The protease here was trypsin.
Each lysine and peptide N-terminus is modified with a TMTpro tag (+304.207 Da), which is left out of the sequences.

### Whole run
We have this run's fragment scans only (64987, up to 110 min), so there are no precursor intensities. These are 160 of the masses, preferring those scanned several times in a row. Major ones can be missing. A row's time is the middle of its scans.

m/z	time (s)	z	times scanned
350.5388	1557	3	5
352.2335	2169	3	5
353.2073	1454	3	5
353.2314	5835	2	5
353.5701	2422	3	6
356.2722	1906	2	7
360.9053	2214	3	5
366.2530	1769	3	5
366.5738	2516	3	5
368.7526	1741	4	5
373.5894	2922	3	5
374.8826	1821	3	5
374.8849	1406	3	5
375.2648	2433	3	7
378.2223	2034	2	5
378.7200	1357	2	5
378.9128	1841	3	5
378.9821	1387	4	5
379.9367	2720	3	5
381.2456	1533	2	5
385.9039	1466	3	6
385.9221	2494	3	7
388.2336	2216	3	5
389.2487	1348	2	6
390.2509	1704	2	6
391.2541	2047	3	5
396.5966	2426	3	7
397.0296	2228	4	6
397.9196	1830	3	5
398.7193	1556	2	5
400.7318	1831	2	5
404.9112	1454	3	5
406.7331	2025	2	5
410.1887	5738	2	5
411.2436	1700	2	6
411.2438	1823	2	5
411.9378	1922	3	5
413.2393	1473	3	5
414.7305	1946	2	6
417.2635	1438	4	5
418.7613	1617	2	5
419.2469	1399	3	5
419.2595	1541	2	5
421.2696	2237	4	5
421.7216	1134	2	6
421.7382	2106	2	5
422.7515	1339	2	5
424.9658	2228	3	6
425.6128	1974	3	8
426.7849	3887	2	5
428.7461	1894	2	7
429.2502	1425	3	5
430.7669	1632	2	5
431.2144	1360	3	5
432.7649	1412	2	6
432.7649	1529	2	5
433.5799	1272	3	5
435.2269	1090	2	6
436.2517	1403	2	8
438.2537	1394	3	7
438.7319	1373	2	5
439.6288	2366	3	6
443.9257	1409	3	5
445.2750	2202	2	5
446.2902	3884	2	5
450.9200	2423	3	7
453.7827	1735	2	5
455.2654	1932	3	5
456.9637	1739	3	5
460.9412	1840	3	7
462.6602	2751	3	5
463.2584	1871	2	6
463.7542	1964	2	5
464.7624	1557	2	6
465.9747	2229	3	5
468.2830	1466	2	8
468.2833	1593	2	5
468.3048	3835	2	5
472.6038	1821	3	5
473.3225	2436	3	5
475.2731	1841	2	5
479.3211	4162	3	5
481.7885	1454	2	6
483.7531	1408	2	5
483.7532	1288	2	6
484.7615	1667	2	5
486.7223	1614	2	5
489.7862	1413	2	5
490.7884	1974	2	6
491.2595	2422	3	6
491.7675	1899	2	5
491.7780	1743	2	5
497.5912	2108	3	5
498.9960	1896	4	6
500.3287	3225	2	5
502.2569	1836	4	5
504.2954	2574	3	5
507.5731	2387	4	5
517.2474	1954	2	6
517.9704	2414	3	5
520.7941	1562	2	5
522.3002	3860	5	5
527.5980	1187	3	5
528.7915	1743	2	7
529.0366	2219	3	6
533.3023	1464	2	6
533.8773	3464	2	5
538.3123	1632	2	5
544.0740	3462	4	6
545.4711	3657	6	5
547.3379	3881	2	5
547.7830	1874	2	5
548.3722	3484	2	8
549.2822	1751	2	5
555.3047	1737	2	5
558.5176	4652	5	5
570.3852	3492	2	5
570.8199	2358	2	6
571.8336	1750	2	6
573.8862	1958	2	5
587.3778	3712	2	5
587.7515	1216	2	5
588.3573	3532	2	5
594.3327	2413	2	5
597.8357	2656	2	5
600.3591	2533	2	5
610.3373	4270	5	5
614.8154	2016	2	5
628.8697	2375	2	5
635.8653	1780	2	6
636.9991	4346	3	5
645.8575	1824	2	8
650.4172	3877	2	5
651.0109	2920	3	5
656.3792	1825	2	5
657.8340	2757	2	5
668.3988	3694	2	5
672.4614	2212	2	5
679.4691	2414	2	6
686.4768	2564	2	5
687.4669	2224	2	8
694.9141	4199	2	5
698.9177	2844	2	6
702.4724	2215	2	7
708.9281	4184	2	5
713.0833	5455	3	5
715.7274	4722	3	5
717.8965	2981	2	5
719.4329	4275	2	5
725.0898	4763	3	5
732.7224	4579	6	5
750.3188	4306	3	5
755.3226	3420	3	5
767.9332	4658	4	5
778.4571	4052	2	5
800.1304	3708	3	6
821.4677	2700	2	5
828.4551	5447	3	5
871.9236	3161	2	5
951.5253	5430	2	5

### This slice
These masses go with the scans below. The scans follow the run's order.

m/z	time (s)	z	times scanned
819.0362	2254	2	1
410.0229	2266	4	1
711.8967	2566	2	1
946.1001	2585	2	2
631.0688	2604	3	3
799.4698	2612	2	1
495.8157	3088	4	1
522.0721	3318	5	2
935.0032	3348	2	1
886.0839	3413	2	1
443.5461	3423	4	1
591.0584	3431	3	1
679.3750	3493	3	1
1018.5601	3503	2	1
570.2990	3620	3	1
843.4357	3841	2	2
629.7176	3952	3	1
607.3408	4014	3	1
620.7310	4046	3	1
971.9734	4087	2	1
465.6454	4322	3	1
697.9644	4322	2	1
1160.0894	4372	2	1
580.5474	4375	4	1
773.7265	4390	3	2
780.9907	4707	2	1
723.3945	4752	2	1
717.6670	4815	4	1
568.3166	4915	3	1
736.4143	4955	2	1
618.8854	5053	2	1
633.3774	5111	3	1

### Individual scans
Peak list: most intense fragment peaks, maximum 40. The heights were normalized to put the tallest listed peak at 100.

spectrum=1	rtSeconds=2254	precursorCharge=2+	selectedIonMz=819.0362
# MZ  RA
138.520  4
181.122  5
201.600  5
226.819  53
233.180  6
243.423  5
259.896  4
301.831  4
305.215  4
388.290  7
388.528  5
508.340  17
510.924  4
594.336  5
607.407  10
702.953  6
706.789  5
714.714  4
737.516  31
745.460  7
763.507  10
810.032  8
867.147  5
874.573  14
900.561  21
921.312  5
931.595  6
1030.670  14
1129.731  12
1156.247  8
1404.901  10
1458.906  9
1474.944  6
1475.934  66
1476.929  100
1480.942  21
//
Fragment ions:
  508.34 y2 +GK
  607.41 y3 +V
  900.56 y6 +HGV
  737.52 b1 +K
  874.57 b2 +H
  931.60 b3 +G
  1030.67 b4 +V
  1129.73 b5 +V
  810.03 precursor-H2O++
  305.22 intact tag
Rank 1: KHGVVGK, confident

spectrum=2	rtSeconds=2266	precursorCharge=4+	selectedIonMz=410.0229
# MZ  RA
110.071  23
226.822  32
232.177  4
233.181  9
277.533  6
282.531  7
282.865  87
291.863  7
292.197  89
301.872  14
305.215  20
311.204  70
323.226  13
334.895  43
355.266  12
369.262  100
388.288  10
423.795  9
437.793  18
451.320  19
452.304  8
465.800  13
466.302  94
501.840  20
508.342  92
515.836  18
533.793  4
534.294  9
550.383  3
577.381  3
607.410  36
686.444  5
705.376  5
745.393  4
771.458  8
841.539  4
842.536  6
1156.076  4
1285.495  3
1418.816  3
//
Fragment ions:
  451.32 y1 +K
  508.34 y2 +G
  607.41 y3 +V
  369.26 b1++ +K
  437.79 b2++ +H
  292.20 b2+++
  466.30 b3++ +G
  311.20 b3+++
  515.84 b4++ +V
  110.07 immonium H
  305.22 intact tag
Rank 1: KHGVVGK, confident

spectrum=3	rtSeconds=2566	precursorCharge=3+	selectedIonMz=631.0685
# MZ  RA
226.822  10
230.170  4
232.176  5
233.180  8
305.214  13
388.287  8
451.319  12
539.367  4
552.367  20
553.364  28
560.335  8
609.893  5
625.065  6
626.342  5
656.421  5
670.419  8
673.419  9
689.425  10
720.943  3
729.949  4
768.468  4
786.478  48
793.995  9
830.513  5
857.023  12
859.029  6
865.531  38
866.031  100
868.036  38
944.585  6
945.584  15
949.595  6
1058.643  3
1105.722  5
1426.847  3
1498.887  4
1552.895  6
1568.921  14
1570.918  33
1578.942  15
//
Fragment ions:
  451.32 y1 +K
  552.37 y2 +T
  689.43 y3 +H
  786.48 y4 +P
  609.89 y5++ +K
  560.34 b3 +PGT
  673.42 b4 +I
  1105.72 b5 +K
  553.36 b5++
  670.42 b7++ +PH
  720.94 b8++ +T
  768.47 y4-H2O
  625.07 precursor-H2O+++
  305.21 intact tag
Rank 1: PGTIKPHTK, confident

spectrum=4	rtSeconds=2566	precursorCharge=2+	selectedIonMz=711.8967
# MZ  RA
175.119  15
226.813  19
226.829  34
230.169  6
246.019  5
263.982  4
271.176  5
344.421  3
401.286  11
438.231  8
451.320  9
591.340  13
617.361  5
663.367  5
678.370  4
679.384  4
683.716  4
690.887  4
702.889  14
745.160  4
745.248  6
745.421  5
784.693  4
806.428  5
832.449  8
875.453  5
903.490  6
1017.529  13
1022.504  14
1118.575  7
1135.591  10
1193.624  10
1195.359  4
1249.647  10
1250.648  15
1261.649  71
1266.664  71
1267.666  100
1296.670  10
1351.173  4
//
Fragment ions:
  175.12 y1 +R
  401.29 y3 +LI
  617.36 y5 +SE
  745.42 y6 +Q
  832.45 y7 +S
  903.49 y8 +A
  1017.53 y9 +N
  591.34 b3 +TNA
  678.37 b4 +S
  806.43 b5 +Q
  1022.50 b7 +SE
  1135.59 b8 +L
  271.18 y2-NH3
  875.45 b6-H2O
  702.89 precursor-H2O++
Rank 1: TNASQSELIR, confident

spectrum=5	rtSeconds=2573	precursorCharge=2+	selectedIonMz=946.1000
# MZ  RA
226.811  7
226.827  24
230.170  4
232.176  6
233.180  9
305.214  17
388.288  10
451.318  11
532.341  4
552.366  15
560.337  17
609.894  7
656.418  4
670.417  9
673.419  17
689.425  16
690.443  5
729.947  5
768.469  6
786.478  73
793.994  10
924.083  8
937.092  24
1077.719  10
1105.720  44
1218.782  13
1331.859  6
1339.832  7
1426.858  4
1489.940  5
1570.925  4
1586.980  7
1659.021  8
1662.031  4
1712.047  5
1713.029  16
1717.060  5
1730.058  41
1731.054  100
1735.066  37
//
Same neutral mass as scan 3, in a different charge state and at about the same time. Recurring here: scan 3's b4, b5, b7++, y1, y2, y3, y4 and y5++.
Fragment ions:
  451.32 y1 +K
  552.37 y2 +T
  689.43 y3 +H
  786.48 y4 +P
  1218.78 y5 +K
  609.89 y5++
  1331.86 y6 +I
  1489.94 y8 +GT
  560.34 b3 +PGT
  673.42 b4 +I
  1105.72 b5 +K
  1339.83 b7 +PH
  670.42 b7++
  768.47 y4-H2O
  532.34 a3
  1077.72 a5
  937.09 precursor-H2O++
  305.21 intact tag
Rank 1: PGTIKPHTK, confident

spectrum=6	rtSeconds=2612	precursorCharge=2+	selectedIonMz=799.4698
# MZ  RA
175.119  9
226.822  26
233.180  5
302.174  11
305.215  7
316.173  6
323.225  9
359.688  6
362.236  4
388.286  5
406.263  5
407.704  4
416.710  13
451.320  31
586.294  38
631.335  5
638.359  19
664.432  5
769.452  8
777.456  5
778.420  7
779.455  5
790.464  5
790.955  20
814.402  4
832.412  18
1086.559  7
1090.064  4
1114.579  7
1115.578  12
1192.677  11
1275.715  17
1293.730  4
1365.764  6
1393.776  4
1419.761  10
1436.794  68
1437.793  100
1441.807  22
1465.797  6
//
Fragment ions: no ion series assigned
Rank 1: unknown

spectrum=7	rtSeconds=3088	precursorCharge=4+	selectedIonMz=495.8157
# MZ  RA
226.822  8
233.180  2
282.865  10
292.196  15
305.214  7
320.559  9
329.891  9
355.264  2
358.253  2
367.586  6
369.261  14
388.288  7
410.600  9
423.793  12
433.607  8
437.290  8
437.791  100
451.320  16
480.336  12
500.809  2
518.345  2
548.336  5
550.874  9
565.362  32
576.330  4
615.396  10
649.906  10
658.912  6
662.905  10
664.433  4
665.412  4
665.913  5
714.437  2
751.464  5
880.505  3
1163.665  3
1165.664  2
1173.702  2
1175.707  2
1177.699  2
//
Fragment ions:
  451.32 y1 +K
  565.36 y2 +N
  664.43 y3 +V
  751.46 y4 +S
  880.51 y5 +E
  369.26 b1++ +K
  437.79 b2++ +H
  292.20 b2+++
  329.89 b3+++ +I
  550.87 b4++ +L
  367.59 b4+++
  615.40 b5++ +E
  410.60 b5+++
  658.91 b6++ +S
  548.34 y2-NH3
  649.91 b6-H2O++
  305.21 intact tag
Rank 1: KHILESVNK, confident

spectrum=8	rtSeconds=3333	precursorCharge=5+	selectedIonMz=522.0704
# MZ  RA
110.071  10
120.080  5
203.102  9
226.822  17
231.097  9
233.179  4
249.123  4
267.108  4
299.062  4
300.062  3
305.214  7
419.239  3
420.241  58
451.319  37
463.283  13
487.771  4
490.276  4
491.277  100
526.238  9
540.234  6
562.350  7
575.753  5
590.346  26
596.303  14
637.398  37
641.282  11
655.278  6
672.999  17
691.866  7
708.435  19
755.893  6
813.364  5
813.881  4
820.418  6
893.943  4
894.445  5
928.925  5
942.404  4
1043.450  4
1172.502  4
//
Fragment ions:
  451.32 y1 +K
  637.40 y2 +W
  708.44 y3 +A
  487.77 y5++ +EH
  691.87 y8++ +HRD
  755.89 y9++ +Q
  820.42 y10++ +E
  893.94 y11++ +F
  596.30 y11+++
  673.00 y13+++ +TE
  420.24 b1 +D
  491.28 b2 +A
  590.35 b3 +V
  463.28 a2
  562.35 a3
  203.10 int. TE-CO
  231.10 int. TE
  267.11 int. EH
  110.07 immonium H
  120.08 immonium F
  305.21 intact tag
  894.45 y11++ 13C
Rank 1: DAVTEFEQHRDEHAWK, confident

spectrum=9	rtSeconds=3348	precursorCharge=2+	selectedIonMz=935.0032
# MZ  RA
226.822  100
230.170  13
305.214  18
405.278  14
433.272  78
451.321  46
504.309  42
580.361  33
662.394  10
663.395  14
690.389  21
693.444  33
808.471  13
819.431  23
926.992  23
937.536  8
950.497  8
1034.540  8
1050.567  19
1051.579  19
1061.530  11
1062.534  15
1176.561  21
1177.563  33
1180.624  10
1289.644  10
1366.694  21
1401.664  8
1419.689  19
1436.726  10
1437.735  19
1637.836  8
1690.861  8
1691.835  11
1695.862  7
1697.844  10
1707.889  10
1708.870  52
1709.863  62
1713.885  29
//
Fragment ions:
  451.32 y1 +K
  580.36 y2 +E
  693.44 y3 +I
  808.47 y4 +D
  1050.57 y6 +NQ
  1436.73 y9 +AWE
  433.27 b1 +Q
  504.31 b2 +A
  690.39 b3 +W
  819.43 b4 +E
  1061.53 b6 +NQ
  1176.56 b7 +D
  1289.64 b8 +I
  1401.66 b9-NH3
  405.28 a1
  662.39 a3
  305.21 intact tag
  1051.58 y6 13C
Rank 1: QAWENQDIEK, confident

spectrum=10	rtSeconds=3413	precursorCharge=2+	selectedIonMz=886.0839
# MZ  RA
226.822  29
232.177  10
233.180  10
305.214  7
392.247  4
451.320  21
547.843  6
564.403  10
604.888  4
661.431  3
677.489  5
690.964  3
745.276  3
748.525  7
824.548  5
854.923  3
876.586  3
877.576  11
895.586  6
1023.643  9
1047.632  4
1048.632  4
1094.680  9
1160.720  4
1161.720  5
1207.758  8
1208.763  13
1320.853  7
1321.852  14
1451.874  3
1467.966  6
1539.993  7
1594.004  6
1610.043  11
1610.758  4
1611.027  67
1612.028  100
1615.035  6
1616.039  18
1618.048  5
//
Fragment ions:
  451.32 y1 +K
  564.40 y2 +L
  677.49 y3 +L
  748.53 y4 +A
  876.59 y5 +Q
  392.25 b1 +S
  824.55 b2 +K
  895.59 b3 +A
  1023.64 b4 +Q
  1094.68 b5 +A
  547.84 b5++
  1207.76 b6 +L
  1320.85 b7 +L
  877.58 precursor-NH3++
  305.21 intact tag
Rank 1: SKAQALLK, confident

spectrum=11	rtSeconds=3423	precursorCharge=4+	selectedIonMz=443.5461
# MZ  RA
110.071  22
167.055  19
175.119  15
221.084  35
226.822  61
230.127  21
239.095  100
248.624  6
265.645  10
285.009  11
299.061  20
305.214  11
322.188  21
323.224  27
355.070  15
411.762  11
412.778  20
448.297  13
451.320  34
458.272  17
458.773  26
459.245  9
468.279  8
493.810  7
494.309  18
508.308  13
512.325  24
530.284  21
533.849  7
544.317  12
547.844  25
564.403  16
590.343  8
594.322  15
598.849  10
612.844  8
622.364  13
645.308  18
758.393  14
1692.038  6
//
The same neutral mass as scan 10, in a different charge state and at about the same time. Recurring here: scan 10's b5++, y1 and y2.
Fragment ions:
  451.32 y1 +K
  564.40 y2 +L
  412.78 b2++ +SK
  448.30 b3++ +A
  512.33 b4++ +Q
  547.84 b5++ +A
  305.21 intact tag
Rank 1: SKAQALLK, confident

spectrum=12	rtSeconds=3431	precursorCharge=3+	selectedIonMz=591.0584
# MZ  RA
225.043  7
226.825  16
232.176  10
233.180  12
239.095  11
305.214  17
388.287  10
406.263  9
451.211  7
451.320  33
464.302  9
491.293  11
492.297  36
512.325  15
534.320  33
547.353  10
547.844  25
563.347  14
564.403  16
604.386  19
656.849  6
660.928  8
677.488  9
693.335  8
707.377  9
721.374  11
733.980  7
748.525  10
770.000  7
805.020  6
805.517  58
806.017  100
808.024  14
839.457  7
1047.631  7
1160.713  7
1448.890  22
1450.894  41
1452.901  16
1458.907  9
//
Same neutral mass as scan 10, at another charge and at about the same time. Shared peaks include scan 10's b5++, y1, y2, y3 and y4.
Fragment ions:
  451.32 y1 +K
  564.40 y2 +L
  677.49 y3 +L
  748.53 y4 +A
  512.33 b4++
  547.84 b5++ +A
  604.39 b6++ +L
  660.93 b7++ +L
  305.21 intact tag
Rank 1: SKAQALLK, confident

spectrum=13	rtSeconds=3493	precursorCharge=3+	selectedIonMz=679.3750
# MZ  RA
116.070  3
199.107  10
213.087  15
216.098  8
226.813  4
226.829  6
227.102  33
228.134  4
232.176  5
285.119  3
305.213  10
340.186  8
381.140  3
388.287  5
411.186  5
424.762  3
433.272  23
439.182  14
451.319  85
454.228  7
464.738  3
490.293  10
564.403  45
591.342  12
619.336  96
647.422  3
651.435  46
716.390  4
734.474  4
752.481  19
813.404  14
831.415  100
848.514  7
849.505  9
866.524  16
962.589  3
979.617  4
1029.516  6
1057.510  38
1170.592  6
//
Fragment ions:
  451.32 y1 +K
  564.40 y2 +L
  651.44 y3 +S
  752.48 y4 +T
  866.52 y5 +N
  979.62 y6 +L
  433.27 b1 +Q
  490.29 b2 +G
  619.34 b3 +E
  716.39 b4 +P
  831.42 b5 +D
  1057.51 b7 +PE
  1170.59 b8 +L
  734.47 y4-H2O
  848.51 y5-H2O
  849.51 y5-NH3
  424.76 y5-H2O++
  962.59 y6-NH3
  813.40 b5-H2O
  591.34 a3
  1029.52 a7
  199.11 int. EP-CO
  213.09 int. PD
  216.10 int. NT
  227.10 int. EP
  228.13 int. LN
  340.19 int. PEL
  439.18 int. EPDP
  454.23 int. PELN
  305.21 intact tag
Rank 1: QGEPDPELNTSLK, confident

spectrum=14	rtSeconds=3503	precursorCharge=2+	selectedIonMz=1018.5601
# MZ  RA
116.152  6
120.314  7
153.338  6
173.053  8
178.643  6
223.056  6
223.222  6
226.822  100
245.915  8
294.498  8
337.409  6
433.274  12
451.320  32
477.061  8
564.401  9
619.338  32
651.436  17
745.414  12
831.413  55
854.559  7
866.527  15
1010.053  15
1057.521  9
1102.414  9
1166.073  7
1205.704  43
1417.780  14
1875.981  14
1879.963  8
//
The same neutral mass as scan 13, in a different charge state and at about the same time. Shared peaks include that scan's b1, b3, b5, b7, y1, y2, y3 and y5.
Fragment ions:
  451.32 y1 +K
  564.40 y2 +L
  651.44 y3 +S
  866.53 y5 +NT
  1205.70 y8 +PEL
  1417.78 y10 +PD
  433.27 b1 +Q
  619.34 b3 +GE
  831.41 b5 +PD
  1057.52 b7 +PE
  1010.05 precursor-NH3++
Rank 1: QGEPDPELNTSLK, confident

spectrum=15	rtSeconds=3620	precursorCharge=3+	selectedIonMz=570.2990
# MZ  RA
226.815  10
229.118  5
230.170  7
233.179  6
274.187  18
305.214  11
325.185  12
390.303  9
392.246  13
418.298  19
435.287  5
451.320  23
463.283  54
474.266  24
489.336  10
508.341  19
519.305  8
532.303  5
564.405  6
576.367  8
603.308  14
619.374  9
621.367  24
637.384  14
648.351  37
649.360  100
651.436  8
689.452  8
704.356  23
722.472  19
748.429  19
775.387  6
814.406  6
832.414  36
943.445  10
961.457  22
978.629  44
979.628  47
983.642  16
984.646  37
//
Fragment ions:
  274.19 y2 +VR
  474.27 y4 +AE
  603.31 y5 +E
  704.36 y6 +T
  775.39 y7 +A
  832.41 y8 +G
  961.46 y9 +E
  392.25 b1 +S
  463.28 b2 +A
  649.36 b3 +W
  748.43 b4 +V
  814.41 y8-H2O
  943.45 y9-H2O
  435.29 a2
  621.37 a3
  229.12 int. VE
  305.21 intact tag
Rank 1: SAWVEGATEAEVR, confident

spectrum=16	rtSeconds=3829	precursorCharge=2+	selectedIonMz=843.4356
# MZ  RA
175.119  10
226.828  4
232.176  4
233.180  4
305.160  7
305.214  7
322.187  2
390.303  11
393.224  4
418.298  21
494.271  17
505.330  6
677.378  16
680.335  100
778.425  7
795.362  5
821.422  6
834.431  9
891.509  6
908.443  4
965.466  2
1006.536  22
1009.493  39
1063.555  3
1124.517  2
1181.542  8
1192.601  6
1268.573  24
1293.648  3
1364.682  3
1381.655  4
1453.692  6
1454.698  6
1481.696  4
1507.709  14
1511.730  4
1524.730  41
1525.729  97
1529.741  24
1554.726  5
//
Fragment ions:
  175.12 y1 +R
  322.19 y2 +F
  393.22 y3 +A
  494.27 y4 +T
  680.34 y6 +GE
  795.36 y7 +D
  908.44 y8 +L
  1009.49 y9 +T
  1124.52 y10 +D
  1181.54 y11 +G
  1268.57 y12 +S
  418.30 b1 +L
  505.33 b2 +S
  677.38 b4 +GD
  778.43 b5 +T
  891.51 b6 +L
  1006.54 b7 +D
  1063.56 b8 +G
  1192.60 b9 +E
  1293.65 b10 +T
  1364.68 b11 +A
  305.16 y2-NH3
  390.30 a1
  834.43 precursor-H2O++
  305.21 intact tag
Rank 1: LSGDTLDGETAFR, confident

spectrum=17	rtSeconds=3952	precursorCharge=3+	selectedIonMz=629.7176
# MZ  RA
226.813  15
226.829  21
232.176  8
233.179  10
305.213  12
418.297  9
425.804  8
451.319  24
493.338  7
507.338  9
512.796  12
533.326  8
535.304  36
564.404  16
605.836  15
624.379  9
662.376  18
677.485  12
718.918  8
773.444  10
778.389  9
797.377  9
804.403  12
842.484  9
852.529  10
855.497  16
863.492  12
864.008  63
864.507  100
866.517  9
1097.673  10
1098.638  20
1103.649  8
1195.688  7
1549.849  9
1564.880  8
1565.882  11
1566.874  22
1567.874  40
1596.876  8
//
Fragment ions:
  451.32 y1 +K
  564.40 y2 +I
  677.49 y3 +L
  1097.67 y6 +PHW
  418.30 b1 +I
  533.33 b2 +D
  512.80 b6++
  605.84 b7++ +W
  662.38 b8++ +L
  718.92 b9++ +I
  773.44 b4-NH3
  305.21 intact tag
Rank 1: IDRTPHWLIK, confident

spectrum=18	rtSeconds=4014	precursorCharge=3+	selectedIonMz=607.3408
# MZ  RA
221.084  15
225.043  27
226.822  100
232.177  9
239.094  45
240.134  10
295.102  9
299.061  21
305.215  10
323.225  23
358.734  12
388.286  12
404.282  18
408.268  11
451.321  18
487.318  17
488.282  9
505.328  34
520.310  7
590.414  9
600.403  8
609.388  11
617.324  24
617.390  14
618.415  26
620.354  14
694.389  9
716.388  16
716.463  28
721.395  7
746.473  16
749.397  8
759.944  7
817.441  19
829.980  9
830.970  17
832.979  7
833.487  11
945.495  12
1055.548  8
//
Fragment ions:
  488.28 y4
  617.32 y5 +E
  716.39 y6 +V
  817.44 y7 +T
  945.50 y9 +GA
  404.28 b1 +V
  505.33 b2 +T
  618.42 b3 +L
  746.47 b4 +Q
  487.32 b2-H2O
  600.40 b3-H2O
  590.41 a3
  305.22 intact tag
Rank 1: VTLQEGATVEEAIR, confident

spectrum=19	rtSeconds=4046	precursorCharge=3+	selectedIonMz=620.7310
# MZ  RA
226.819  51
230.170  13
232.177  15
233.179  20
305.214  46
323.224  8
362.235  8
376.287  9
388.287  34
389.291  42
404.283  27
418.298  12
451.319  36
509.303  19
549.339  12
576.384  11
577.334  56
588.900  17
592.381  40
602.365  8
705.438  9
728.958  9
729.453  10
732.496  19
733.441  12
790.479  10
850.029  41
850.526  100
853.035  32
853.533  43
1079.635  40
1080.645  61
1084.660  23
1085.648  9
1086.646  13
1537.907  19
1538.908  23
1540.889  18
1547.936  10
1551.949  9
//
Fragment ions:
  451.32 y1 +K
  728.96 y7++
  404.28 b1 +V
  733.44 b4 +TVE
  705.44 b7++ +MLK
  376.29 a1
  305.21 intact tag
  729.45 y7++ 13C
Rank 1: VTVEMLKK, tentative

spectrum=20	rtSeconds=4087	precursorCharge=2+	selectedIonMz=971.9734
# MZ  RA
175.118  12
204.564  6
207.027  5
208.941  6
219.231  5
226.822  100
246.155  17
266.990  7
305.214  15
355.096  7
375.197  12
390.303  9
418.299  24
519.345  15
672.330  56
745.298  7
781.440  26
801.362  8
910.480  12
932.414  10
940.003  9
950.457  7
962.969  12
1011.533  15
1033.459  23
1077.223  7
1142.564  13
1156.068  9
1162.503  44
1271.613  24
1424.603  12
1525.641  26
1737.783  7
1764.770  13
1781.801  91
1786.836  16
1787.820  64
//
Fragment ions:
  175.12 y1 +R
  246.16 y2 +A
  375.20 y3 +E
  672.33 y6 +PAE
  801.36 y7 +E
  932.41 y8 +M
  1033.46 y9 +T
  1162.50 y10 +E
  1424.60 y12 +FD
  1525.64 y13 +T
  418.30 b1 +L
  519.35 b2 +T
  781.44 b4 +FD
  910.48 b5 +E
  1011.53 b6 +T
  1142.56 b7 +M
  1271.61 b8 +E
  390.30 a1
  962.97 precursor-H2O++
  305.21 intact tag
Rank 1: LTFDETMEPAEEAR, confident

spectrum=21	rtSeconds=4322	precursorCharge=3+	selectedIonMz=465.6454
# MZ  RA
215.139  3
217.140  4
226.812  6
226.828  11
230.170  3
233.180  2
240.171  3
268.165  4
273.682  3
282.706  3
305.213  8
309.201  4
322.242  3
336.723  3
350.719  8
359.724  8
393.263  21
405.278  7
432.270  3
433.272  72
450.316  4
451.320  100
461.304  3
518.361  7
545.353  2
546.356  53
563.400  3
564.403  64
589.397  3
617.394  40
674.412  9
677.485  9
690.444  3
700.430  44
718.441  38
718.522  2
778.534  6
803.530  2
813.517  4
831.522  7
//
Fragment ions:
  451.32 y1 +K
  564.40 y2 +I
  282.71 y2++
  677.49 y3 +L
  778.53 y4 +T
  433.27 b1 +Q
  546.36 b2 +L
  617.39 b3 +A
  718.44 b4 +T
  831.52 b5 +L
  700.43 b4-H2O
  813.52 b5-H2O
  405.28 a1
  518.36 a2
  589.40 a3
  690.44 a4
  803.53 a5
  215.14 int. TL
  305.21 intact tag
Rank 1: QLATLIK, fairly confident; QLATLLK, doubtful

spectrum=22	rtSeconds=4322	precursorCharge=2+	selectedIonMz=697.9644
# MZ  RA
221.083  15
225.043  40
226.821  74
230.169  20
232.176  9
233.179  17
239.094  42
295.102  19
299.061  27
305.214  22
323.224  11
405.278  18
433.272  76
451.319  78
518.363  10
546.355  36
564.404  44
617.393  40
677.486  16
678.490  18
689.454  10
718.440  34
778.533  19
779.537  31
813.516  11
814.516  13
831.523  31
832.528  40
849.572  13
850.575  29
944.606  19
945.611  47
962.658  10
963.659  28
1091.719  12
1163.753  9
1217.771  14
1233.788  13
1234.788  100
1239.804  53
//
Same neutral mass as scan 21, at another charge and at about the same time. Shared peaks include that scan's b2, b3, b4, b5, y1, y2, y3 and y4.
Fragment ions:
  451.32 y1 +K
  564.40 y2 +I
  677.49 y3 +L
  778.53 y4 +T
  849.57 y5 +A
  962.66 y6 +L
  433.27 b1 +Q
  546.36 b2 +L
  617.39 b3 +A
  718.44 b4 +T
  831.52 b5 +L
  944.61 b6 +I
  813.52 b5-H2O
  405.28 a1
  518.36 a2
  689.45 precursor-NH3++
  305.21 intact tag
Rank 1: QLATLIK, fairly confident; QLATLLK, doubtful

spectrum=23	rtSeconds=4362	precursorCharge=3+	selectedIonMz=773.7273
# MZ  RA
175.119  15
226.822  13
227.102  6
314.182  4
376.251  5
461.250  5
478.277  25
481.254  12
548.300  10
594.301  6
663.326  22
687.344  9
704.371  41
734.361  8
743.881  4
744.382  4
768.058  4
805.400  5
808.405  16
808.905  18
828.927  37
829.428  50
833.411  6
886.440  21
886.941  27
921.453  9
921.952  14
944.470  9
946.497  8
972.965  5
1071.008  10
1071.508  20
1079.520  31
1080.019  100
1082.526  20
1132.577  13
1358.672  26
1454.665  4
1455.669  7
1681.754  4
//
Fragment ions:
  175.12 y1 +R
  478.28 y4 +FGV
  704.37 y6 +PE
  833.41 y7 +E
  946.50 y8 +L
  1132.58 y9 +W
  1358.67 y11 +PE
  828.93 y14++ +AAR
  886.44 y15++ +D
  376.25 b1 +A
  548.30 b3 +GD
  663.33 b4 +D
  734.36 b5 +A
  805.40 b6 +A
  481.25 b7++ +R
  594.30 b9++ +PE
  687.34 b10++ +W
  743.88 b11++ +L
  808.41 b12++ +E
  921.45 b14++ +PE
  314.18 y3-NH3
  461.25 y4-NH3
  944.47 b7-NH3
  768.06 precursor-NH3+++
  227.10 int. PE
  744.38 b11++ 13C
  808.91 b12++ 13C
  829.43 y14++ 13C
  886.94 y15++ 13C
  921.95 b14++ 13C
Rank 1: AGDDAARPEWLEPEFGVR, confident

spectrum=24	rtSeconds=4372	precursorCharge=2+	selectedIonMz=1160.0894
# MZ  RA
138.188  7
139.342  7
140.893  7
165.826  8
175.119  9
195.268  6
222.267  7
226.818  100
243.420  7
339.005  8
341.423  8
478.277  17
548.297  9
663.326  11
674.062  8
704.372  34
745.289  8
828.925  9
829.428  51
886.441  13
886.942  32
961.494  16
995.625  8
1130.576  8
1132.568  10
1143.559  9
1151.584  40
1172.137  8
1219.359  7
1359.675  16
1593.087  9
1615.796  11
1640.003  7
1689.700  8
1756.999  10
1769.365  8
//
The same neutral mass as scan 23, at another charge and at about the same time. Shared peaks include scan 23's b3, b4, y1, y4, y6, y9, y14++ and y15++.
Fragment ions:
  175.12 y1 +R
  478.28 y4 +FGV
  704.37 y6 +PE
  1132.57 y9 +WLE
  828.93 y14++
  886.44 y15++ +D
  548.30 b3 +AGD
  663.33 b4 +D
  961.49 b7 +AAR
  1615.80 b12
  1151.58 precursor-NH3++
Rank 1: AGDDAARPEWLEPEFGVR, fairly confident

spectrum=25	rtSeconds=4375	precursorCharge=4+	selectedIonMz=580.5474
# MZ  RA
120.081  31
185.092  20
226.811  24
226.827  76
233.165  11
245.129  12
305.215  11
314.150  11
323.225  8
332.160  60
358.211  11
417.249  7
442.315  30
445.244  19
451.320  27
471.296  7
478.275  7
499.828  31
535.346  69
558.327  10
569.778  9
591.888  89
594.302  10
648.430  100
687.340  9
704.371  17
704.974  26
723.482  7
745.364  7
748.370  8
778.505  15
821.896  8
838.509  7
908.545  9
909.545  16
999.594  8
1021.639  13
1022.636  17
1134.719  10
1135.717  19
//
The same neutral mass as scan 23, at another charge and at about the same time. Recurring here: that scan's b9++, b10++, y4 and y6.
Fragment ions:
  478.28 y4
  704.37 y6 +PE
  594.30 b9++
  687.34 b10++ +W
  120.08 immonium F
  305.22 intact tag
Rank 1: AGDDAARPEWLEPEFGVR, tentative

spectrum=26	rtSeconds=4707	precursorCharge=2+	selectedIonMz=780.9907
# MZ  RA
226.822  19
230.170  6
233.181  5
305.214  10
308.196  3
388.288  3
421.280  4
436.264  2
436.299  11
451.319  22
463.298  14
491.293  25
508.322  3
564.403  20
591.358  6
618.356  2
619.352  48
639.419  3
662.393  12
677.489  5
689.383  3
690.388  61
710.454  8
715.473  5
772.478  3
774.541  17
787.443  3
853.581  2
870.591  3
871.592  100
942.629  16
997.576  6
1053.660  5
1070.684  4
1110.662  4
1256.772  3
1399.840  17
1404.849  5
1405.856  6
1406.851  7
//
Fragment ions:
  451.32 y1 +K
  564.40 y2 +L
  677.49 y3 +I
  774.54 y4 +P
  871.59 y5 +P
  436.30 y5++
  942.63 y6 +A
  1070.68 y7 +Q
  491.29 b1 +W
  619.35 b2 +Q
  690.39 b3 +A
  787.44 b4 +P
  997.58 b6 +PI
  1110.66 b7 +L
  1053.66 y7-NH3
  463.30 a1
  591.36 a2
  662.39 a3
  772.48 precursor-NH3++
  308.20 int. PPI
  421.28 int. PPIL
  305.21 intact tag
Rank 1: WQAPPILK, confident

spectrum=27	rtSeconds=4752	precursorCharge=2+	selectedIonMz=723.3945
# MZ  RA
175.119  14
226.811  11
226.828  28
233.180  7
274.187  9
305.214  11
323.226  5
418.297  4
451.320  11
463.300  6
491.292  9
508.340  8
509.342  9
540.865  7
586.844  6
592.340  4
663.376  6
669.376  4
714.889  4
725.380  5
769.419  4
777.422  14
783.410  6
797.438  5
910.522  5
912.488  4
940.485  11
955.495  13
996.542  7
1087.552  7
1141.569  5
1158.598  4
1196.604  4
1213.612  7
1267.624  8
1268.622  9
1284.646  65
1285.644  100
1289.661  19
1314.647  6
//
Fragment ions:
  175.12 y1 +R
  669.38 y5
  783.41 y6 +N
  955.50 y8 +TA
  491.29 b1 +W
  592.34 b2 +T
  663.38 b3 +A
  777.42 b4 +N
  940.49 b5 +Y
  1087.55 b6 +F
  1158.60 b7 +A
  1141.57 b7-NH3
  463.30 a1
  912.49 a5
  714.89 precursor-NH3++
  305.21 intact tag
Rank 1: WTANYFALR, confident

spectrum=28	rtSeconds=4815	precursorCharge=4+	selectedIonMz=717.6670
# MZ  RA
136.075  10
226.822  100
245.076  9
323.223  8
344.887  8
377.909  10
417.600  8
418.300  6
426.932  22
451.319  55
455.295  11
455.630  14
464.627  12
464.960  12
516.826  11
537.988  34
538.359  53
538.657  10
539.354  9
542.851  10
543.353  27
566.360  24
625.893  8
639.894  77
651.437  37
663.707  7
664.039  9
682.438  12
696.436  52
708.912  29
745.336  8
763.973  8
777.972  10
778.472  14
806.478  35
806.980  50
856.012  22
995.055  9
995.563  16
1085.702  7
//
Fragment ions:
  451.32 y1 +K
  651.44 y3 +LS
  516.83 b4++
  344.89 b4+++
  566.36 b5++ +V
  377.91 b5+++
  639.89 b6++ +F
  426.93 b6+++
  696.44 b7++ +I
  464.63 b7+++
  777.97 b8++ +Y
  806.48 b9++ +G
  537.99 b9+++
  856.01 b10++ +V
  995.06 b12++ +YD
  663.71 b12+++
  245.08 int. DE
  136.08 immonium Y
  464.96 b7+++ 13C
  664.04 b12+++ 13C
  778.47 b8++ 13C
  806.98 b9++ 13C
  995.56 b12++ 13C
Rank 1: KAHSVFIYGVYDEVLSK, confident

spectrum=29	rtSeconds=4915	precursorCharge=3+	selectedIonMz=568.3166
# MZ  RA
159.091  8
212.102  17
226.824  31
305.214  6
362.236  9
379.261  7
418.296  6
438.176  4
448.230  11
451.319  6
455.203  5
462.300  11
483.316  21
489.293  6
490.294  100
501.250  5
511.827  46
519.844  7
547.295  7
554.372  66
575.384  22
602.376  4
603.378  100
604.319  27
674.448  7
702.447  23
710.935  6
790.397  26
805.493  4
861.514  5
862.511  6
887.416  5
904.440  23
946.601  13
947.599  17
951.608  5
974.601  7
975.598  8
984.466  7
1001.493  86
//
Fragment ions:
  448.23 y3 +WSR
  547.30 y4 +V
  604.32 y5 +G
  790.40 y6 +W
  904.44 y7 +N
  1001.49 y8 +P
  501.25 y8++
  362.24 b1 +G
  490.29 b2 +Q
  603.38 b3 +L
  702.45 b4 +V
  887.42 y7-NH3
  984.47 y8-NH3
  462.30 a2
  575.38 a3
  674.45 a4
  212.10 int. PN
  455.20 int. PNWG
  159.09 immonium W
  305.21 intact tag
Rank 1: GQLVPNWGVWSR, confident

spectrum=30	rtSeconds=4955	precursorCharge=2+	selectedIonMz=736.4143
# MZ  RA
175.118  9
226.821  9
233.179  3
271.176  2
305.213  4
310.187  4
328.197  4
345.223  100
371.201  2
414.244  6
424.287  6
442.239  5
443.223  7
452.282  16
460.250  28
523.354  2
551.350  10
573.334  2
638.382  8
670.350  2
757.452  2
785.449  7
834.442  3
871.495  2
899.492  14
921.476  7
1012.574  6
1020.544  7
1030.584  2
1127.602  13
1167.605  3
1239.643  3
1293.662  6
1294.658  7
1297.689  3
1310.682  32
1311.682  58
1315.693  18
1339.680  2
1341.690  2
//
Fragment ions:
  175.12 y1 +R
  345.22 y3 +GL
  460.25 y4 +N[+0.9840]
  573.33 y5 +I
  834.44 y7 +FN
  921.48 y8 +S
  1020.54 y9 +V
  452.28 b1 +F
  551.35 b2 +V
  638.38 b3 +S
  785.45 b4 +F
  899.49 b5 +N
  1012.57 b6 +I
  1127.60 b7 +N[+0.9840]
  271.18 y2-NH3
  328.20 y3-NH3
  442.24 y4-H2O
  443.22 y4-NH3
  670.35 y6-NH3
  1167.61 b8-NH3
  424.29 a1
  523.35 a2
  757.45 a4
  871.50 a5
  305.21 intact tag
Rank 1: FVSFNIN[+0.9840]GLR, confident

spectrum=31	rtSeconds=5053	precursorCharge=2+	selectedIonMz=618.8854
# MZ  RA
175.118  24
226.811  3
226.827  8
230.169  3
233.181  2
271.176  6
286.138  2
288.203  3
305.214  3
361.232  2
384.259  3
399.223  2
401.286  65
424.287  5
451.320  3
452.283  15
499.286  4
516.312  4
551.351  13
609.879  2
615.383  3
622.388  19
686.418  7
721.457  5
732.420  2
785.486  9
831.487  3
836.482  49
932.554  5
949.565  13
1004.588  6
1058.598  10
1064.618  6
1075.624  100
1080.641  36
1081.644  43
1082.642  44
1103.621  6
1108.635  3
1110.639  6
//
Fragment ions:
  175.12 y1 +R
  288.20 y2 +L
  401.29 y3 +L
  516.31 y4 +D
  615.38 y5 +V
  686.42 y6 +A
  785.49 y7 +V
  452.28 b1 +F
  551.35 b2 +V
  622.39 b3 +A
  721.46 b4 +V
  836.48 b5 +D
  949.57 b6 +L
  271.18 y2-NH3
  384.26 y3-NH3
  499.29 y4-NH3
  424.29 a1
  609.88 precursor-H2O++
  286.14 int. AVD
  399.22 int. AVDL
  305.21 intact tag
Rank 1: FVAVDLLR, confident

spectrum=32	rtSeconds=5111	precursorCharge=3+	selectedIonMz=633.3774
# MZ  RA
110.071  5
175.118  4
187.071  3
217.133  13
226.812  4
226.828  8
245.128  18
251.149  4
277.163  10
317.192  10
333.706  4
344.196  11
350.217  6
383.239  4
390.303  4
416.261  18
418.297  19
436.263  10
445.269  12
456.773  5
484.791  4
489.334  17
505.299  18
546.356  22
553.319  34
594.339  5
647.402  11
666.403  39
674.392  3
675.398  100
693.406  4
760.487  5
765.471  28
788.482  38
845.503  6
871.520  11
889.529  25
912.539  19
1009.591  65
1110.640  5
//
Fragment ions:
  175.12 y1 +R
  317.19 y3 +AA
  416.26 y4 +V
  553.32 y5 +H
  277.16 y5++
  666.40 y6 +L
  333.71 y6++
  765.47 y7 +V
  383.24 y7++
  912.54 y8 +F
  456.77 y8++
  1009.59 y9 +P
  505.30 y9++
  1110.64 y10 +T
  418.30 b1 +L
  489.33 b2 +A
  546.36 b3 +G
  675.40 b4 +E
  788.48 b5 +L
  889.53 b6 +T
  871.52 b6-H2O
  390.30 a1
  647.40 a4
  760.49 a5
  187.07 int. GE
  217.13 int. PF-CO
  245.13 int. PF
  251.15 int. LH
  344.20 int. PFV
  350.22 int. VLH
  594.34 int. PFVLH
  693.41 int. PFVLHV
  110.07 immonium H
Rank 1: LAGELTPFVLHVAAR, confident

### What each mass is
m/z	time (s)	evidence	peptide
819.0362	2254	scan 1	KHGVVGK
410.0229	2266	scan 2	KHGVVGK
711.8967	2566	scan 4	TNASQSELIR
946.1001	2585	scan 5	PGTIKPHTK
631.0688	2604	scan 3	PGTIKPHTK
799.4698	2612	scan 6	not assigned
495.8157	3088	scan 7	KHILESVNK
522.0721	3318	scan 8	DAVTEFEQHRDEHAWK
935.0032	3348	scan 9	QAWENQDIEK
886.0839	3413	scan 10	SKAQALLK
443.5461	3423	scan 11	SKAQALLK
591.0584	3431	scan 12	SKAQALLK
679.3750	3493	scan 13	QGEPDPELNTSLK
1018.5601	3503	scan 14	QGEPDPELNTSLK
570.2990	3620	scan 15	SAWVEGATEAEVR
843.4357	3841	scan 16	LSGDTLDGETAFR
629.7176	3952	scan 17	IDRTPHWLIK
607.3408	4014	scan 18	VTLQEGATVEEAIR
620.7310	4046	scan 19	VTVEMLKK (only a guess)
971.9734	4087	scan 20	LTFDETMEPAEEAR
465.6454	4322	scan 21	QLATLIK
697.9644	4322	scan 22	QLATLIK
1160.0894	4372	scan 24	AGDDAARPEWLEPEFGVR
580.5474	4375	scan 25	AGDDAARPEWLEPEFGVR (uncertain)
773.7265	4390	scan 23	AGDDAARPEWLEPEFGVR
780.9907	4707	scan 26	WQAPPILK
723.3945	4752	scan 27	WTANYFALR
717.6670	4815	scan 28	KAHSVFIYGVYDEVLSK
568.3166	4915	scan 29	GQLVPNWGVWSR
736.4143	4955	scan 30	FVSFNIN[+0.9840]GLR
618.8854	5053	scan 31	FVAVDLLR
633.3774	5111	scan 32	LAGELTPFVLHVAAR